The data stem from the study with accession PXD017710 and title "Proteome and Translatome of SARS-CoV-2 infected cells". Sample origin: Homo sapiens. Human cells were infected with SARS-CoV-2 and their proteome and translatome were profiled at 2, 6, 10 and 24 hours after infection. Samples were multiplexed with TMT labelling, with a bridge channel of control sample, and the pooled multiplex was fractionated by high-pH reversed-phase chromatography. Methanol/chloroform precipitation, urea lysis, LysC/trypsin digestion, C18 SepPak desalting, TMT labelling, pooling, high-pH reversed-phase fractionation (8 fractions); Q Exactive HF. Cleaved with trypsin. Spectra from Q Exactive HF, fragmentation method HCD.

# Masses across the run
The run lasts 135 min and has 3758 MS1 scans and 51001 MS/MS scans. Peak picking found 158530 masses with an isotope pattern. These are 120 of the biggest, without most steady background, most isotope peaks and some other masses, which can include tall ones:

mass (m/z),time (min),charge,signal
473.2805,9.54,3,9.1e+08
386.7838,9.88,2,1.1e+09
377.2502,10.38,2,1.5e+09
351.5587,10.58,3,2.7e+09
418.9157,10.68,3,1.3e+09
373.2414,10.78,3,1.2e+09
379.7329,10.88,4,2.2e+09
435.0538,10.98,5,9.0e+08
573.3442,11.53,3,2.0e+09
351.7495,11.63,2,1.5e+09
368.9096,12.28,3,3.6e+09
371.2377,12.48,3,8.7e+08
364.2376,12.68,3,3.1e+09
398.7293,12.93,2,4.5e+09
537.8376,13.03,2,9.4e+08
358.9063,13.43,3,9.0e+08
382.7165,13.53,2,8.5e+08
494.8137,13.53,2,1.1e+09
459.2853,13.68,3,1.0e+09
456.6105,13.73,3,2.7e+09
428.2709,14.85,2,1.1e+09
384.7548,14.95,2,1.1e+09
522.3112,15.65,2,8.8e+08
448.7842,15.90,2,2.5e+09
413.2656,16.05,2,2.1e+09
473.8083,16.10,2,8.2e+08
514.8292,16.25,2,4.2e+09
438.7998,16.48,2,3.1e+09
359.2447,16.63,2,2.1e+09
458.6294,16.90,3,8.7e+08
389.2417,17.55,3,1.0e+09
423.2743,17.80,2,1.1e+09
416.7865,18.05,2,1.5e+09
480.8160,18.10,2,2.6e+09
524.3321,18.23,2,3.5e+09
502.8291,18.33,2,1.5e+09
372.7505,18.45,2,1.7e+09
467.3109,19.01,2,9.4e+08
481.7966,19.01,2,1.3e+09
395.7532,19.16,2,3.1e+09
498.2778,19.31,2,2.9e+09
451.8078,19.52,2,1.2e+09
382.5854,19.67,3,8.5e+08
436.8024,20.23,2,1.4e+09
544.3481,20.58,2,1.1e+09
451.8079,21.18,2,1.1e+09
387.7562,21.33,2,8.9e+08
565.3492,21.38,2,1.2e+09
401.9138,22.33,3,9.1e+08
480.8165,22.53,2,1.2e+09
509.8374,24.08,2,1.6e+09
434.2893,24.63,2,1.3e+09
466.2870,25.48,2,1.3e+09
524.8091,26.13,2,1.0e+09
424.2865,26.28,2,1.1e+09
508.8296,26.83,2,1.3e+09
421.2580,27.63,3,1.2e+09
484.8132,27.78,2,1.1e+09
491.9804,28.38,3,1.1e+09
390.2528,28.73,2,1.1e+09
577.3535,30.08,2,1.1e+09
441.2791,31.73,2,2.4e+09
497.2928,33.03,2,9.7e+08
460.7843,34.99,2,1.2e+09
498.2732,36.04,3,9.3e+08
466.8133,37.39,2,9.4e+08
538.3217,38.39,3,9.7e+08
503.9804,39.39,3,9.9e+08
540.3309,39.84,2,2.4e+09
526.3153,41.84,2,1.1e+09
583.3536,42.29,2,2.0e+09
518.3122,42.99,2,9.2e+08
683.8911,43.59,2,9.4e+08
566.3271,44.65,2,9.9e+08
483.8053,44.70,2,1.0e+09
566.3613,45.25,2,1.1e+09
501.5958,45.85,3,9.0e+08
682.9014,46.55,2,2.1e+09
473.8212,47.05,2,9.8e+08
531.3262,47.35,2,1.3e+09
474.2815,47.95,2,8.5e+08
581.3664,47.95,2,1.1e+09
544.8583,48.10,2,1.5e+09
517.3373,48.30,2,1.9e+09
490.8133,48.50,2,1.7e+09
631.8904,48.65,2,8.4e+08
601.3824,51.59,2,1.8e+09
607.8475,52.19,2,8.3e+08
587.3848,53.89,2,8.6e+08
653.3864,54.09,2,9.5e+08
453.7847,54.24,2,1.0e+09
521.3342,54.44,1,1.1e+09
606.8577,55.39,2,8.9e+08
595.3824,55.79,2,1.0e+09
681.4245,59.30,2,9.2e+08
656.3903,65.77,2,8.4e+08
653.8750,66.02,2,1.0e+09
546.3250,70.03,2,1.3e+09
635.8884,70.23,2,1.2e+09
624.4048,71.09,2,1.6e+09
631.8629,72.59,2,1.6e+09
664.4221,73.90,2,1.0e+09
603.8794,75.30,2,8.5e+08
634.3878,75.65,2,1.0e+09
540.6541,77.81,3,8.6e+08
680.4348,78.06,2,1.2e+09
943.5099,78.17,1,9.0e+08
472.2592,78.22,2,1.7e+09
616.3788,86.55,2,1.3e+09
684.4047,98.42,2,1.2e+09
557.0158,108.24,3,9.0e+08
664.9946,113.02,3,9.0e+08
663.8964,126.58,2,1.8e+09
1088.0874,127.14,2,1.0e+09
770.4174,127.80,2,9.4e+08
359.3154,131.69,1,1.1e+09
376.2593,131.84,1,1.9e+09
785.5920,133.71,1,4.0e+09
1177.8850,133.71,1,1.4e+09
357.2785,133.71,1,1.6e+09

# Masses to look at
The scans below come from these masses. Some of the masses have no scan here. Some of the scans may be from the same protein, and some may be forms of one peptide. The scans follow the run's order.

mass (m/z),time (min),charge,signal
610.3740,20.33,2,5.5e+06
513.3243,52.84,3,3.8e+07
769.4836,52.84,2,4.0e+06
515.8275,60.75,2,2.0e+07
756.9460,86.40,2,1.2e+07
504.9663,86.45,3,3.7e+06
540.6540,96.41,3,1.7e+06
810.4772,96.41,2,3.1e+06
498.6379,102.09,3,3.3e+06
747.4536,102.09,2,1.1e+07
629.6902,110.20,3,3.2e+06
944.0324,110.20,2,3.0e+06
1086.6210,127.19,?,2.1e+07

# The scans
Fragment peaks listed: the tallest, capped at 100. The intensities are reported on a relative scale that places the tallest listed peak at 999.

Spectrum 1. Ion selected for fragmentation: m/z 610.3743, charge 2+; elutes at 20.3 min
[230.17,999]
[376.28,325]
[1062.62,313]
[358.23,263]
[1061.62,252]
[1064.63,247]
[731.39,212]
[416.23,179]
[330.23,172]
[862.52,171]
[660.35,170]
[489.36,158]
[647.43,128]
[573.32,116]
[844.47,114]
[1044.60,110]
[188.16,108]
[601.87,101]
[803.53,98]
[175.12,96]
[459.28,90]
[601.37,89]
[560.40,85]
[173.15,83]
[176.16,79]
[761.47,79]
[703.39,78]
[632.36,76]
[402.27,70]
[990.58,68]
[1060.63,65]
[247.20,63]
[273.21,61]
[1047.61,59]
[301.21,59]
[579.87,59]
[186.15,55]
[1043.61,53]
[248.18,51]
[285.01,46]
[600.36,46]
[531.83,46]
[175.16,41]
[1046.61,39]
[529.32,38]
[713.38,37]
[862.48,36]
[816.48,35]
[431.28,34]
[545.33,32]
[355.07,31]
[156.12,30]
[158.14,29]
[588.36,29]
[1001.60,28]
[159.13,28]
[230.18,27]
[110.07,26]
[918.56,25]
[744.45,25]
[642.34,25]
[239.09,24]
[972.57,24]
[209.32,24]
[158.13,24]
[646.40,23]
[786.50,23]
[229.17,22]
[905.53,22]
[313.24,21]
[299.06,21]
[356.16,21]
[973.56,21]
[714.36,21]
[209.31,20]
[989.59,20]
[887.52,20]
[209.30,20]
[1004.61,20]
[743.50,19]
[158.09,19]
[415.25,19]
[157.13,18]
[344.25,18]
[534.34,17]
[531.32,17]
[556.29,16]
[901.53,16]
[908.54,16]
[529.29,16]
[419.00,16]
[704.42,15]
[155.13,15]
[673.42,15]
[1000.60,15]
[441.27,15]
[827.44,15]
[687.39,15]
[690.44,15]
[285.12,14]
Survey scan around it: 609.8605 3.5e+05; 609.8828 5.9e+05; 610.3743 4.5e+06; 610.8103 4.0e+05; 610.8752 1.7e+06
Assignments: 230.17 cleaved tag | 330.23 a1 | 358.23 b1 | 376.28 y1 | 431.28 a2 | 441.27 b2-H2O | 459.28 b2 | 489.36 y2 | 545.33 a3 | 556.29 b3-NH3 | 560.40 y3 | 573.32 b3 | 601.37 parent-H2O++ | 601.87 parent-H2O++ M+1 | 632.36 a4 | 642.34 b4-H2O | 647.43 y4 | 660.35 b4 | 703.39 a5 | 713.38 b5-H2O | 714.36 b5-NH3 | 731.39 b5 | 744.45 y5-NH3 | 761.47 y5 | 816.48 a6 | 827.44 b6-NH3 | 844.47 b6 | 862.52 y6
Possible peptides:
1. [TMT6plex]-QTNSALK[TMT6plex] | 99%

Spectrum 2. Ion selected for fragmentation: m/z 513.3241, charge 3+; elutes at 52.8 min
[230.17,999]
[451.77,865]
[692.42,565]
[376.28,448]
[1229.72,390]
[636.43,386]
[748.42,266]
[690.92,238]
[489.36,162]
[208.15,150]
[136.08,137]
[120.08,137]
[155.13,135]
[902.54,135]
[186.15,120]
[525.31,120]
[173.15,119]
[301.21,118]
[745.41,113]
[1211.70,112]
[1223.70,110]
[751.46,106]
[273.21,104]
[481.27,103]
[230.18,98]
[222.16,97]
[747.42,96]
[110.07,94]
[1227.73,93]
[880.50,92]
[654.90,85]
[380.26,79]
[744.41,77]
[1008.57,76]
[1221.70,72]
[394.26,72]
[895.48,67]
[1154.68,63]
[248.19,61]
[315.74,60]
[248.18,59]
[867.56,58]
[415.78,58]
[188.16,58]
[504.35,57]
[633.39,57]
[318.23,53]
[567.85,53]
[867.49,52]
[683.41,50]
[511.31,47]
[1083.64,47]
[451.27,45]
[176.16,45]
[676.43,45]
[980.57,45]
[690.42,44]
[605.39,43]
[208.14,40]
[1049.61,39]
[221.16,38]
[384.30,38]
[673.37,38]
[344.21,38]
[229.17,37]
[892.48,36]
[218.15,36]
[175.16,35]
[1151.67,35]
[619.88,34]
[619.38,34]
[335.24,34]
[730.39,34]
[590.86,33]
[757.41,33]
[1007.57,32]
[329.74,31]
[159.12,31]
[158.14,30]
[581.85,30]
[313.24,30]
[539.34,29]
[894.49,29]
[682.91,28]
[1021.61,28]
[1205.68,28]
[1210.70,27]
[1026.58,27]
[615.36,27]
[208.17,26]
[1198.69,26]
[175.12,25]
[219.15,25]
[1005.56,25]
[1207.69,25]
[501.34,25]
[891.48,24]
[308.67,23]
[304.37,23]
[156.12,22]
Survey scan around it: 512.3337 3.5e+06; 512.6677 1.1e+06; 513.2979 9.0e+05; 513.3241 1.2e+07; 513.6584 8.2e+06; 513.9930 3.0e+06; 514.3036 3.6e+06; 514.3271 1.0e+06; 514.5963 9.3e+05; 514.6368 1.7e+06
Assignments: 120.08 immonium F | 230.17 cleaved tag | 273.21 a1 | 301.21 b1 | 329.74 b2++ | 376.28 y1 | 394.26 b3++ | 451.77 b4++ | 489.36 y2 | 525.31 b5++ | 581.85 b6++ | 619.38 y6++ | 619.88 y6++ M+1 | 636.43 y3 | 751.46 y4 | 880.50 y5 | 902.54 b4 | 1021.61 a5 | 1049.61 b5
Possible peptides:
1. [TMT6plex]-AK[TMT6plex]EDFLK[TMT6plex] | 99%

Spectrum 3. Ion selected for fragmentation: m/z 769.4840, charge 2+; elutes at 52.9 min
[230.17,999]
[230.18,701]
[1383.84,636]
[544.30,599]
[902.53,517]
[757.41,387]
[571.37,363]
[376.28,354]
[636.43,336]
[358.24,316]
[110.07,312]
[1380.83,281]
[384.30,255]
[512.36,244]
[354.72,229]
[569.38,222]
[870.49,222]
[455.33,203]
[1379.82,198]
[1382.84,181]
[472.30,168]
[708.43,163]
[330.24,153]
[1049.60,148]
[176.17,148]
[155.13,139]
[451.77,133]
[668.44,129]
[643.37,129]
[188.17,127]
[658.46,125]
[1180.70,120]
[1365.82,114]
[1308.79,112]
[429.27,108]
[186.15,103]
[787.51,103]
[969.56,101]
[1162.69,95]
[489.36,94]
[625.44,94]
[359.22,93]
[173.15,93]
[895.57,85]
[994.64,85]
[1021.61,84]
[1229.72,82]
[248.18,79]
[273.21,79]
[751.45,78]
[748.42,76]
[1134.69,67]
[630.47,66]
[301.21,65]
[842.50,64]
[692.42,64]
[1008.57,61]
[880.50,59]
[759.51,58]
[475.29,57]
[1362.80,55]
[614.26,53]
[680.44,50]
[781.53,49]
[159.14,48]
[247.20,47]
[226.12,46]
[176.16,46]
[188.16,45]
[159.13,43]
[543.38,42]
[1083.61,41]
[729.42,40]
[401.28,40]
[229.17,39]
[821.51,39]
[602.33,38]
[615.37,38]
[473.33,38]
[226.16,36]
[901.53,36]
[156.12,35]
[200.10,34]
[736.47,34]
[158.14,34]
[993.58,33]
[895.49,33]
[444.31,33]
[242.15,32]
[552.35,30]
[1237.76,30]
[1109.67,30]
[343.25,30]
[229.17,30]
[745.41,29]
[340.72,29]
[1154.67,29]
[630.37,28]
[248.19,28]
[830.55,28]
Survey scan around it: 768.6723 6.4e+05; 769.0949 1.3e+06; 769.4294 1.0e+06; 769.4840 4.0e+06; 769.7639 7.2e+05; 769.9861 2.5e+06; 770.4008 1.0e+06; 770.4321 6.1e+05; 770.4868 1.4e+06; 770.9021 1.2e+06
Same neutral mass as scan 2, at another charge and at about the same time. Recurring here: that scan's b4, b4++, b5, y1, y2, y3, y4 and y5.
Assignments: 230.17 cleaved tag | 273.21 a1 | 301.21 b1 | 376.28 y1 | 451.77 b4++ | 489.36 y2 | 630.47 a2 | 636.43 y3 | 658.46 b2 | 751.45 y4 | 759.51 a3 | 787.51 b3 | 880.50 y5 | 902.53 b4 | 1021.61 a5 | 1049.60 b5 | 1134.69 a6 | 1162.69 b6 | 1237.76 y6
Possible peptides:
1. [TMT6plex]-AK[TMT6plex]EDFLK[TMT6plex] | 99%

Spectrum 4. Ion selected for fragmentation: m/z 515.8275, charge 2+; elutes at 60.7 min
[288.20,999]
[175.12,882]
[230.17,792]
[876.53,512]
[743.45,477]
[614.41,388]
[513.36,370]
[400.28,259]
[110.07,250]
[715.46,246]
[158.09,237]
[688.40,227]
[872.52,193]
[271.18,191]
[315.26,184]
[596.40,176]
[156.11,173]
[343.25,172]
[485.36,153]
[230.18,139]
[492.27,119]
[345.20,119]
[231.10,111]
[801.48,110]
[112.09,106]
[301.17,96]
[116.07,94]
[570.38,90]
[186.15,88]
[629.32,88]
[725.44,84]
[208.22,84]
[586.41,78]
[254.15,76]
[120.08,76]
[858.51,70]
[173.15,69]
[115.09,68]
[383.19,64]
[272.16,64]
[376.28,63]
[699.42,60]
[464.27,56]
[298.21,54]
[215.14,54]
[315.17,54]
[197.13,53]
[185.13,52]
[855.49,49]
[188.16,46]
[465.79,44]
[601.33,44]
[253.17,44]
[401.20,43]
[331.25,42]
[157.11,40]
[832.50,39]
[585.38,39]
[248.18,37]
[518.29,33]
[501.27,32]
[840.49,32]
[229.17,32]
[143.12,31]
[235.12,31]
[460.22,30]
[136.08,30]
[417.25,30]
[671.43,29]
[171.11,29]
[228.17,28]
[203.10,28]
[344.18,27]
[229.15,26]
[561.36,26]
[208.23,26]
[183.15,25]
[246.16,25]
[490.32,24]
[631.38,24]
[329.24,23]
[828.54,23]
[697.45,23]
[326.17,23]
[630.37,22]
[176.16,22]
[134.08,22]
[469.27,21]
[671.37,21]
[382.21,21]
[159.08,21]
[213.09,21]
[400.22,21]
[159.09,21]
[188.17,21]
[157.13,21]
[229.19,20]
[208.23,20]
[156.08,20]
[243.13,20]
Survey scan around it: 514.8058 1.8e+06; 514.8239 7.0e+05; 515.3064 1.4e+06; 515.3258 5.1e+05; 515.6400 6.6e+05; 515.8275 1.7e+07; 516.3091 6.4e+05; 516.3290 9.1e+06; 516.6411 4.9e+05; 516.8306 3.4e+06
Assignments: 112.09 immonium R-NH3 | 143.12 internal GL-CO | 157.11 y1-H2O | 158.09 y1-NH3 | 171.11 internal GL | 175.12 y1 | 197.13 internal LT-H2O | 203.10 internal TE-CO | 213.09 internal TE-H2O | 215.14 internal LT | 230.17 cleaved tag | 231.10 internal TE | 243.13 internal EI | 254.15 internal GLT-H2O | 271.18 y2-NH3 | 272.16 internal GLT | 288.20 y2 | 315.26 a1 | 326.17 internal LTE-H2O | 343.25 b1 | 344.18 internal LTE | 400.22 y3-NH3 | 400.28 b2 | 401.20 internal GLTE | 417.25 y3 | 485.36 a3 | 501.27 y4-NH3 | 513.36 b3 | 518.29 y4 | 586.41 a4 | 596.40 b4-H2O | 614.41 b4 | 631.38 y5 | 671.37 y6-NH3 | 688.40 y6 | 715.46 a5 | 725.44 b5-H2O | 743.45 b5
Possible peptides:
1. [TMT6plex]-LGLTEIR | 99%

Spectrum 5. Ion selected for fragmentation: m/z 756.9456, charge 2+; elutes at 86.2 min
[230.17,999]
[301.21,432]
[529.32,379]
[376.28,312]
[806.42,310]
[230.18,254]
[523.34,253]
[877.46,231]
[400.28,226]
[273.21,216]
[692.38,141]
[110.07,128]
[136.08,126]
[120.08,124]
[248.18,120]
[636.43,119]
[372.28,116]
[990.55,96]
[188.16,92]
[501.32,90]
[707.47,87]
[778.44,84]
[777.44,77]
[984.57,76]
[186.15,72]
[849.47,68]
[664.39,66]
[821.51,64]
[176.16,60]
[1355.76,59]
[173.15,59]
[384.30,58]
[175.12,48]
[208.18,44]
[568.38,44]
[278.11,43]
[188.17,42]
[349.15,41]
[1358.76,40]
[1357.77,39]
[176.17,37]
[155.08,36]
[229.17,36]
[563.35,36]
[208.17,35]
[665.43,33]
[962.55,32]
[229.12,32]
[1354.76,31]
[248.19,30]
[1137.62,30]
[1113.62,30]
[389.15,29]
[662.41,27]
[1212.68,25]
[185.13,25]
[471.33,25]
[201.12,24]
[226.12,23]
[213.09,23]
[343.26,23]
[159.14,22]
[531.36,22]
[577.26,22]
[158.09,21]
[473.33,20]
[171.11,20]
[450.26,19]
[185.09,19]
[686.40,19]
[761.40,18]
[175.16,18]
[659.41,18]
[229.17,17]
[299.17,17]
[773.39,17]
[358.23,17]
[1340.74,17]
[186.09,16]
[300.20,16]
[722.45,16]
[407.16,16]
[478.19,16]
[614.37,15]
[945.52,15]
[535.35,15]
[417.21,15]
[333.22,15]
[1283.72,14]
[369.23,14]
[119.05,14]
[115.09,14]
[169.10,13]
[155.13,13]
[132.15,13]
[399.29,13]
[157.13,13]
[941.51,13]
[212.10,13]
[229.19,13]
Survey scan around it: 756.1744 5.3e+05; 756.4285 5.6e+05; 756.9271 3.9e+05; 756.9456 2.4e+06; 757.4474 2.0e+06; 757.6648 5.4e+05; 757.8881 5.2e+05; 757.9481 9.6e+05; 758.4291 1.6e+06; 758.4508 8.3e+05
Assignments: 120.08 immonium F | 136.08 immonium Y | 157.13 internal AL-CO | 158.09 internal NA-CO | 185.13 internal AL | 186.09 internal NA | 201.12 internal VE-CO | 229.12 internal VE | 230.17 cleaved tag | 273.21 a1 | 278.11 internal YN | 299.17 internal NAL | 301.21 b1 | 349.15 internal YNA | 372.28 a2 | 376.28 y1 | 389.15 internal EYN-H2O | 400.28 b2 | 407.16 internal EYN | 478.19 internal EYNA | 501.32 a3 | 523.34 y2 | 529.32 b3 | 636.43 y3 | 664.39 a4 | 692.38 b4 | 707.47 y4 | 806.42 b5 | 821.51 y5 | 849.47 a6 | 877.46 b6 | 962.55 a7 | 984.57 y6 | 990.55 b7 | 1113.62 y7 | 1137.62 b8 | 1212.68 y8
Possible peptides:
1. [TMT6plex]-AVEYNALFK[TMT6plex] | 99%

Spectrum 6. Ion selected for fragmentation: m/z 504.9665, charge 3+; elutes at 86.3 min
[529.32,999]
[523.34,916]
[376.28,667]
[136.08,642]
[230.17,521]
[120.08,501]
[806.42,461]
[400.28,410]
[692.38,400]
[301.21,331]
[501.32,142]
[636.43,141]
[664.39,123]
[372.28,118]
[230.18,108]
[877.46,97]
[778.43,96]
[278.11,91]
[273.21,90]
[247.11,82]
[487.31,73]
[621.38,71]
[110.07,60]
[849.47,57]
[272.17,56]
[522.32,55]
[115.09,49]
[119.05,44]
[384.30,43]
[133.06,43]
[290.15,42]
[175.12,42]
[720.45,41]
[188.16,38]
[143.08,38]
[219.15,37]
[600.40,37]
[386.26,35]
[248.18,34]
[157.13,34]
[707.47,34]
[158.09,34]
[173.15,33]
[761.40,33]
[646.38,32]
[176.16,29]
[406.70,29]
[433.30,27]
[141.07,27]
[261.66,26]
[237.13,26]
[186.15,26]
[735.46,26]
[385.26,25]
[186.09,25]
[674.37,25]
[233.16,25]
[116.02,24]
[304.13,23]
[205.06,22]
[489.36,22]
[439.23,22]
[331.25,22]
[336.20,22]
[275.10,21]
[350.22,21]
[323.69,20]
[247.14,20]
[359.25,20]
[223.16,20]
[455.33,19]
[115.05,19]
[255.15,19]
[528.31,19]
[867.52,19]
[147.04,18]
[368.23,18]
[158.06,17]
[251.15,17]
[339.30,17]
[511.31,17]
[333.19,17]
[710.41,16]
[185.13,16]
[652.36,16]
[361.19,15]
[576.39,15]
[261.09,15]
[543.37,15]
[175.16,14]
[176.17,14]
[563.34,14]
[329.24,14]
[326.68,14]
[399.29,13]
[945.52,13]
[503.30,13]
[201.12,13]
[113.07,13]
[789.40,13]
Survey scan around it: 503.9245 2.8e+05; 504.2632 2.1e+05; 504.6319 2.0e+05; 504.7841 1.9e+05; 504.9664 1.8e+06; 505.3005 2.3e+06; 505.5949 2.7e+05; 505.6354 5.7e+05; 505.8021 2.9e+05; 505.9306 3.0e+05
Same neutral mass as scan 5, at another charge and at about the same time. Recurring here: scan 5's b3, b4, b5, b6, y1, y2, y3 and y4.
Assignments: 120.08 immonium F | 136.08 immonium Y | 157.13 internal AL-CO | 158.09 internal NA-CO | 185.13 internal AL | 186.09 internal NA | 230.17 cleaved tag | 273.21 a1 | 278.11 internal YN | 301.21 b1 | 359.25 y1-NH3 | 372.28 a2 | 376.28 y1 | 400.28 b2 | 501.32 a3 | 511.31 b3-H2O | 523.34 y2 | 529.32 b3 | 636.43 y3 | 664.39 a4 | 674.37 b4-H2O | 692.38 b4 | 707.47 y4 | 778.43 a5 | 789.40 b5-NH3 | 806.42 b5 | 849.47 a6 | 877.46 b6
Possible peptides:
1. [TMT6plex]-AVEYNALFK[TMT6plex] | 99%

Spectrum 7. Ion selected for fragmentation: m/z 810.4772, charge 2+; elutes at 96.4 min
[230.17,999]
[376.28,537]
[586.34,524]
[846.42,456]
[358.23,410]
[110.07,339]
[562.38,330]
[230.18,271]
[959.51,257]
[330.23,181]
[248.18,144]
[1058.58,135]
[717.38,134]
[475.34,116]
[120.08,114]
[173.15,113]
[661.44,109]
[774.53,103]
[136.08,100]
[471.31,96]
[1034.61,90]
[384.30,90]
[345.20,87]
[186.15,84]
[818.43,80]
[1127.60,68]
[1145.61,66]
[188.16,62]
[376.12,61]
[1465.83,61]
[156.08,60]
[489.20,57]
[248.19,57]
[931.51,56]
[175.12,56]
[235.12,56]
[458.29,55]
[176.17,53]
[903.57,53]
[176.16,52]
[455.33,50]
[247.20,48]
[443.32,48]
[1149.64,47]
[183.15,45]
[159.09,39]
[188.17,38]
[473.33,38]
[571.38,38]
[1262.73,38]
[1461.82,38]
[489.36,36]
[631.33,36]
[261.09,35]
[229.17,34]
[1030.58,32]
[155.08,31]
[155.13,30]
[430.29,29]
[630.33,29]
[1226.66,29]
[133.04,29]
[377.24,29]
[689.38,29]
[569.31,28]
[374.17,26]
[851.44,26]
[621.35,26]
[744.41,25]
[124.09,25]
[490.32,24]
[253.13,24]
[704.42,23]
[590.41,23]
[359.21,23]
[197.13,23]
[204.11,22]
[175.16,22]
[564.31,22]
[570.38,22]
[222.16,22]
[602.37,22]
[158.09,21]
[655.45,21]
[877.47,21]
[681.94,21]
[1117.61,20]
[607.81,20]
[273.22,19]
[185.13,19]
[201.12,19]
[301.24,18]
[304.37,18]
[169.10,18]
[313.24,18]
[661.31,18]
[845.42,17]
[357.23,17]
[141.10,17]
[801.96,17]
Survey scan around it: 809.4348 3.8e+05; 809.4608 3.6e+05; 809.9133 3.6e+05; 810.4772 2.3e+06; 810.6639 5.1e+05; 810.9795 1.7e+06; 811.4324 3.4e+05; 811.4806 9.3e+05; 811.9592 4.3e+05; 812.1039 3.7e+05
Assignments: 230.17 cleaved tag | 261.09 internal ME | 330.23 a1 | 358.23 b1 | 374.17 internal MEL | 376.12 internal DME | 376.28 y1 | 443.32 a2 | 471.31 b2 | 475.34 y2 | 489.20 internal LDME | 562.38 y3 | 569.31 b3-NH3 | 586.34 b3 | 661.44 y4 | 689.38 a4 | 717.38 b4 | 774.53 y5 | 801.96 parent-NH3++ | 818.43 a5 | 846.42 b5 | 903.57 y6 | 931.51 a6 | 959.51 b6 | 1030.58 a7 | 1034.61 y7 | 1058.58 b7 | 1117.61 a8 | 1127.60 b8-H2O | 1145.61 b8 | 1149.64 y8 | 1226.66 b9-H2O | 1262.73 y9
Possible peptides:
1. [TMT6plex]-QLDMELVSVK[TMT6plex] | 99%

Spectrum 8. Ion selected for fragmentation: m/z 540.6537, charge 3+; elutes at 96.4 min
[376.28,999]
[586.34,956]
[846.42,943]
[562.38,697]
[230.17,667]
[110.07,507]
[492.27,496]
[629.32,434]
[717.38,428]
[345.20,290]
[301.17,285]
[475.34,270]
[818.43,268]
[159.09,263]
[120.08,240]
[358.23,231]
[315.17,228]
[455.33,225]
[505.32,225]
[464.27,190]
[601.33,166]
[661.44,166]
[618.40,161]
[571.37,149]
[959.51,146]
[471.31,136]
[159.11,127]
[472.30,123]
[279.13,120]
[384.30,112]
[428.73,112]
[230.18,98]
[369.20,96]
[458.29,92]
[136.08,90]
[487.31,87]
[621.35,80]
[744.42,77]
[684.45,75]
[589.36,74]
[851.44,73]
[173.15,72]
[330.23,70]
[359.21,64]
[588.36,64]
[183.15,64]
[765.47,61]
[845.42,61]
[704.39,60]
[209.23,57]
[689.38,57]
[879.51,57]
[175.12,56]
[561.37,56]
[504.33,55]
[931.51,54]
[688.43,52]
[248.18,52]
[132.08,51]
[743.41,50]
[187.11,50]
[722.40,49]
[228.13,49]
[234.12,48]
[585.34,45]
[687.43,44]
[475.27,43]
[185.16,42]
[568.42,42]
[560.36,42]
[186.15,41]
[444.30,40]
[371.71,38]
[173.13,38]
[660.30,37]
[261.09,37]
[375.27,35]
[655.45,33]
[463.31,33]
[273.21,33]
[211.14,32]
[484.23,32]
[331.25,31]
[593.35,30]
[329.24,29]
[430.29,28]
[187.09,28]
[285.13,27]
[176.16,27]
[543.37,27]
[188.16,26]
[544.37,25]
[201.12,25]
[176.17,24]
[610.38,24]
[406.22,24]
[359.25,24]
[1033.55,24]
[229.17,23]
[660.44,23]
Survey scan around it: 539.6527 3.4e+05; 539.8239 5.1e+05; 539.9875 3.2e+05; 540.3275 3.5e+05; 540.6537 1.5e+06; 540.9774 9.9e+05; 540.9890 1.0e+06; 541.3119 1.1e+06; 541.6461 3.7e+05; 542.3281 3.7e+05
Same neutral mass as scan 7, in a different charge state and at about the same time. Recurring here: scan 7's b3, b4, b5, b6, y1, y2, y3 and y4.
Assignments: 230.17 cleaved tag | 330.23 a1 | 358.23 b1 | 359.25 y1-NH3 | 376.28 y1 | 471.31 b2 | 475.34 y2 | 544.37 y3-H2O | 562.38 y3 | 586.34 b3 | 661.44 y4 | 689.38 a4 | 717.38 b4 | 818.43 a5 | 846.42 b5 | 931.51 a6 | 959.51 b6
Possible peptides:
1. [TMT6plex]-QLDMELVSVK[TMT6plex] | 99%
Likely co-fragmented peptide: [TMT6plex]-DFHINFLEK[TMT6plex] (3+), giving 492.27 b2 | 505.32 y2 | 618.40 y3 | 629.32 b3 | 765.47 y4 | 879.51 y5

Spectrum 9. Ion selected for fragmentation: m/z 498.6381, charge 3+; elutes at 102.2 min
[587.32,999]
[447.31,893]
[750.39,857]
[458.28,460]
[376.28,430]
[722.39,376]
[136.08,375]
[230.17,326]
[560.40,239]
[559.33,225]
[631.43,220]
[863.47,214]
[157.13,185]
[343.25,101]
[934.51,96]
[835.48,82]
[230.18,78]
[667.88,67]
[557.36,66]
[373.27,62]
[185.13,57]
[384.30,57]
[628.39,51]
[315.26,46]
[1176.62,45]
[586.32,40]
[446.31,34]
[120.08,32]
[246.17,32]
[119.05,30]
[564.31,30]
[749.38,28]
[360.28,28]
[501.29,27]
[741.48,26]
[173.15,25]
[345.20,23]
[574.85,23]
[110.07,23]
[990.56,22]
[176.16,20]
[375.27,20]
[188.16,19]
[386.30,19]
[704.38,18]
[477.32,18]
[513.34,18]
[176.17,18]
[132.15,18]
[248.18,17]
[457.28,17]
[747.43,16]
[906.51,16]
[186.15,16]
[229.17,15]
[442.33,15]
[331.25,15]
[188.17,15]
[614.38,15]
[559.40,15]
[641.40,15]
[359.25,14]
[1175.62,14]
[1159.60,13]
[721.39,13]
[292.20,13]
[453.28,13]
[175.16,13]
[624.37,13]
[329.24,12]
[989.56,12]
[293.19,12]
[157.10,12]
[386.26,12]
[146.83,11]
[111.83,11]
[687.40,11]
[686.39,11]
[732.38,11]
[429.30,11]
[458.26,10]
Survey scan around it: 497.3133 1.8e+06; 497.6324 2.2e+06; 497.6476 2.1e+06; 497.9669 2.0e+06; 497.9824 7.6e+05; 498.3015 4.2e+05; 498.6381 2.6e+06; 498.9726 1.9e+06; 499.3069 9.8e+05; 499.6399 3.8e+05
Assignments: 136.08 immonium Y | 157.13 internal IA-CO | 185.13 internal IA | 230.17 cleaved tag | 315.26 a1 | 343.25 b1 | 359.25 y1-NH3 | 376.28 y1 | 429.30 y2-H2O | 447.31 y2 | 458.28 b2 | 559.33 a3 | 560.40 y3 | 587.32 b3 | 631.43 y4 | 722.39 a4 | 732.38 b4-H2O | 750.39 b4 | 835.48 a5 | 863.47 b5 | 906.51 a6 | 934.51 b6
Possible peptides:
1. [TMT6plex]-LDEYIAIAK[TMT6plex] | 99%

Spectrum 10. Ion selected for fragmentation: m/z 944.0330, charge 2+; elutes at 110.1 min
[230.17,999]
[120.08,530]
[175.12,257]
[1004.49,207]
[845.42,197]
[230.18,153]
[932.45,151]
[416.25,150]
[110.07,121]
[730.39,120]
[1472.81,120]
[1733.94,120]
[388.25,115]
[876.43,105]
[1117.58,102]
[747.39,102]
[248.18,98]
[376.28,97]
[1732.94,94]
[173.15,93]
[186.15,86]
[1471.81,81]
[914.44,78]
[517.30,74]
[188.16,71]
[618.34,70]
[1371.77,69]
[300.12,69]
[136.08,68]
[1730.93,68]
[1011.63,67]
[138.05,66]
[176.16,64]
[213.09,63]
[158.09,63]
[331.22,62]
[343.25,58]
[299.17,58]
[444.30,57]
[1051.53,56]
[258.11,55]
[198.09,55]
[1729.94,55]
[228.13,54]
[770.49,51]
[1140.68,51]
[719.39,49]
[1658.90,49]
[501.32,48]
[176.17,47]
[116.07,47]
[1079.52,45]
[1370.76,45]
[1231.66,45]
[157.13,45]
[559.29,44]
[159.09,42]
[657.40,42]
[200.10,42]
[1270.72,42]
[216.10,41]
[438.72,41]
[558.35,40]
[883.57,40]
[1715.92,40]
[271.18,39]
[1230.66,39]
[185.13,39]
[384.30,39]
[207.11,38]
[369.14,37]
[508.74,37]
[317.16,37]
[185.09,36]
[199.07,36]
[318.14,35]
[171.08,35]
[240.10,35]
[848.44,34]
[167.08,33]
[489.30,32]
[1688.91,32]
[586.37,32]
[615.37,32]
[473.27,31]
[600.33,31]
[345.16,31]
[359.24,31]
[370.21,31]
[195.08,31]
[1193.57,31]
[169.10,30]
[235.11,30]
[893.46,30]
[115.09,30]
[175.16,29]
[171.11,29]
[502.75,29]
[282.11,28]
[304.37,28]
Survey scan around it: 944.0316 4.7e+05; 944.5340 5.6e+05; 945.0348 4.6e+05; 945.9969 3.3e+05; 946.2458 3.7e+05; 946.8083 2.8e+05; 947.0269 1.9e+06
Assignments: 158.09 y1-NH3 | 159.09 immonium W | 175.12 y1 | 230.17 cleaved tag | 271.18 y2-NH3 | 299.17 internal AVQ | 359.24 y3 | 370.21 internal AVQA | 388.25 a1 | 416.25 b1 | 489.30 a2 | 517.30 b2 | 586.37 y5 | 600.33 b3-H2O | 618.34 b3 | 657.40 y6 | 719.39 a4 | 747.39 b4 | 770.49 y7 | 848.44 a5 | 876.43 b5 | 883.57 y8 | 1004.49 b6 | 1011.63 y9 | 1117.58 b7 | 1140.68 y10 | 1230.66 b8 | 1231.66 b8 M+1 | 1370.76 y12 | 1371.77 y12 M+1 | 1471.81 y13 | 1472.81 y13 M+1
Possible peptides:
1. [TMT6plex]-WTTEEQLLAVQAIR | 99%

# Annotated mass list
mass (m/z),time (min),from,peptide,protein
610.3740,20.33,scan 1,[TMT6plex]-QTNSALK[TMT6plex],RCOR1
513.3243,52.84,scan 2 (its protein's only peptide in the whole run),[TMT6plex]-AK[TMT6plex]EDFLK[TMT6plex],PRKACA (or a close relative) (rests on one peptide)
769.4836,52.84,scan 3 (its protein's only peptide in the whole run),[TMT6plex]-AK[TMT6plex]EDFLK[TMT6plex],PRKACA (or a close relative) (rests on one peptide)
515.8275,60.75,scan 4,[TMT6plex]-LGLTEIR,PRPF31
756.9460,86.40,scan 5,[TMT6plex]-AVEYNALFK[TMT6plex],AP1G1
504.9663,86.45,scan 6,[TMT6plex]-AVEYNALFK[TMT6plex],AP1G1
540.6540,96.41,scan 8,[TMT6plex]-QLDMELVSVK[TMT6plex],RCOR1
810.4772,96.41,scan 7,[TMT6plex]-QLDMELVSVK[TMT6plex],RCOR1
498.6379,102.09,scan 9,[TMT6plex]-LDEYIAIAK[TMT6plex],RCOR1 (or a close relative)
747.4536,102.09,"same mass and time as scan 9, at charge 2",[TMT6plex]-LDEYIAIAK[TMT6plex],RCOR1 (or a close relative)
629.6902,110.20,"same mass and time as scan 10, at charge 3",[TMT6plex]-WTTEEQLLAVQAIR,RCOR1
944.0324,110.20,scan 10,[TMT6plex]-WTTEEQLLAVQAIR,RCOR1
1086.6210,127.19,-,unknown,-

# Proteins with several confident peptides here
- Scans 1, 7, 8, 9 and 10: 4 peptides of REST corepressor 1 (RCOR1, Q9UKL0). These scans cover residues 149-157, 340-349, 357-363 and 386-399 of its 485 residues. 1 of the peptides could also come from a close relative.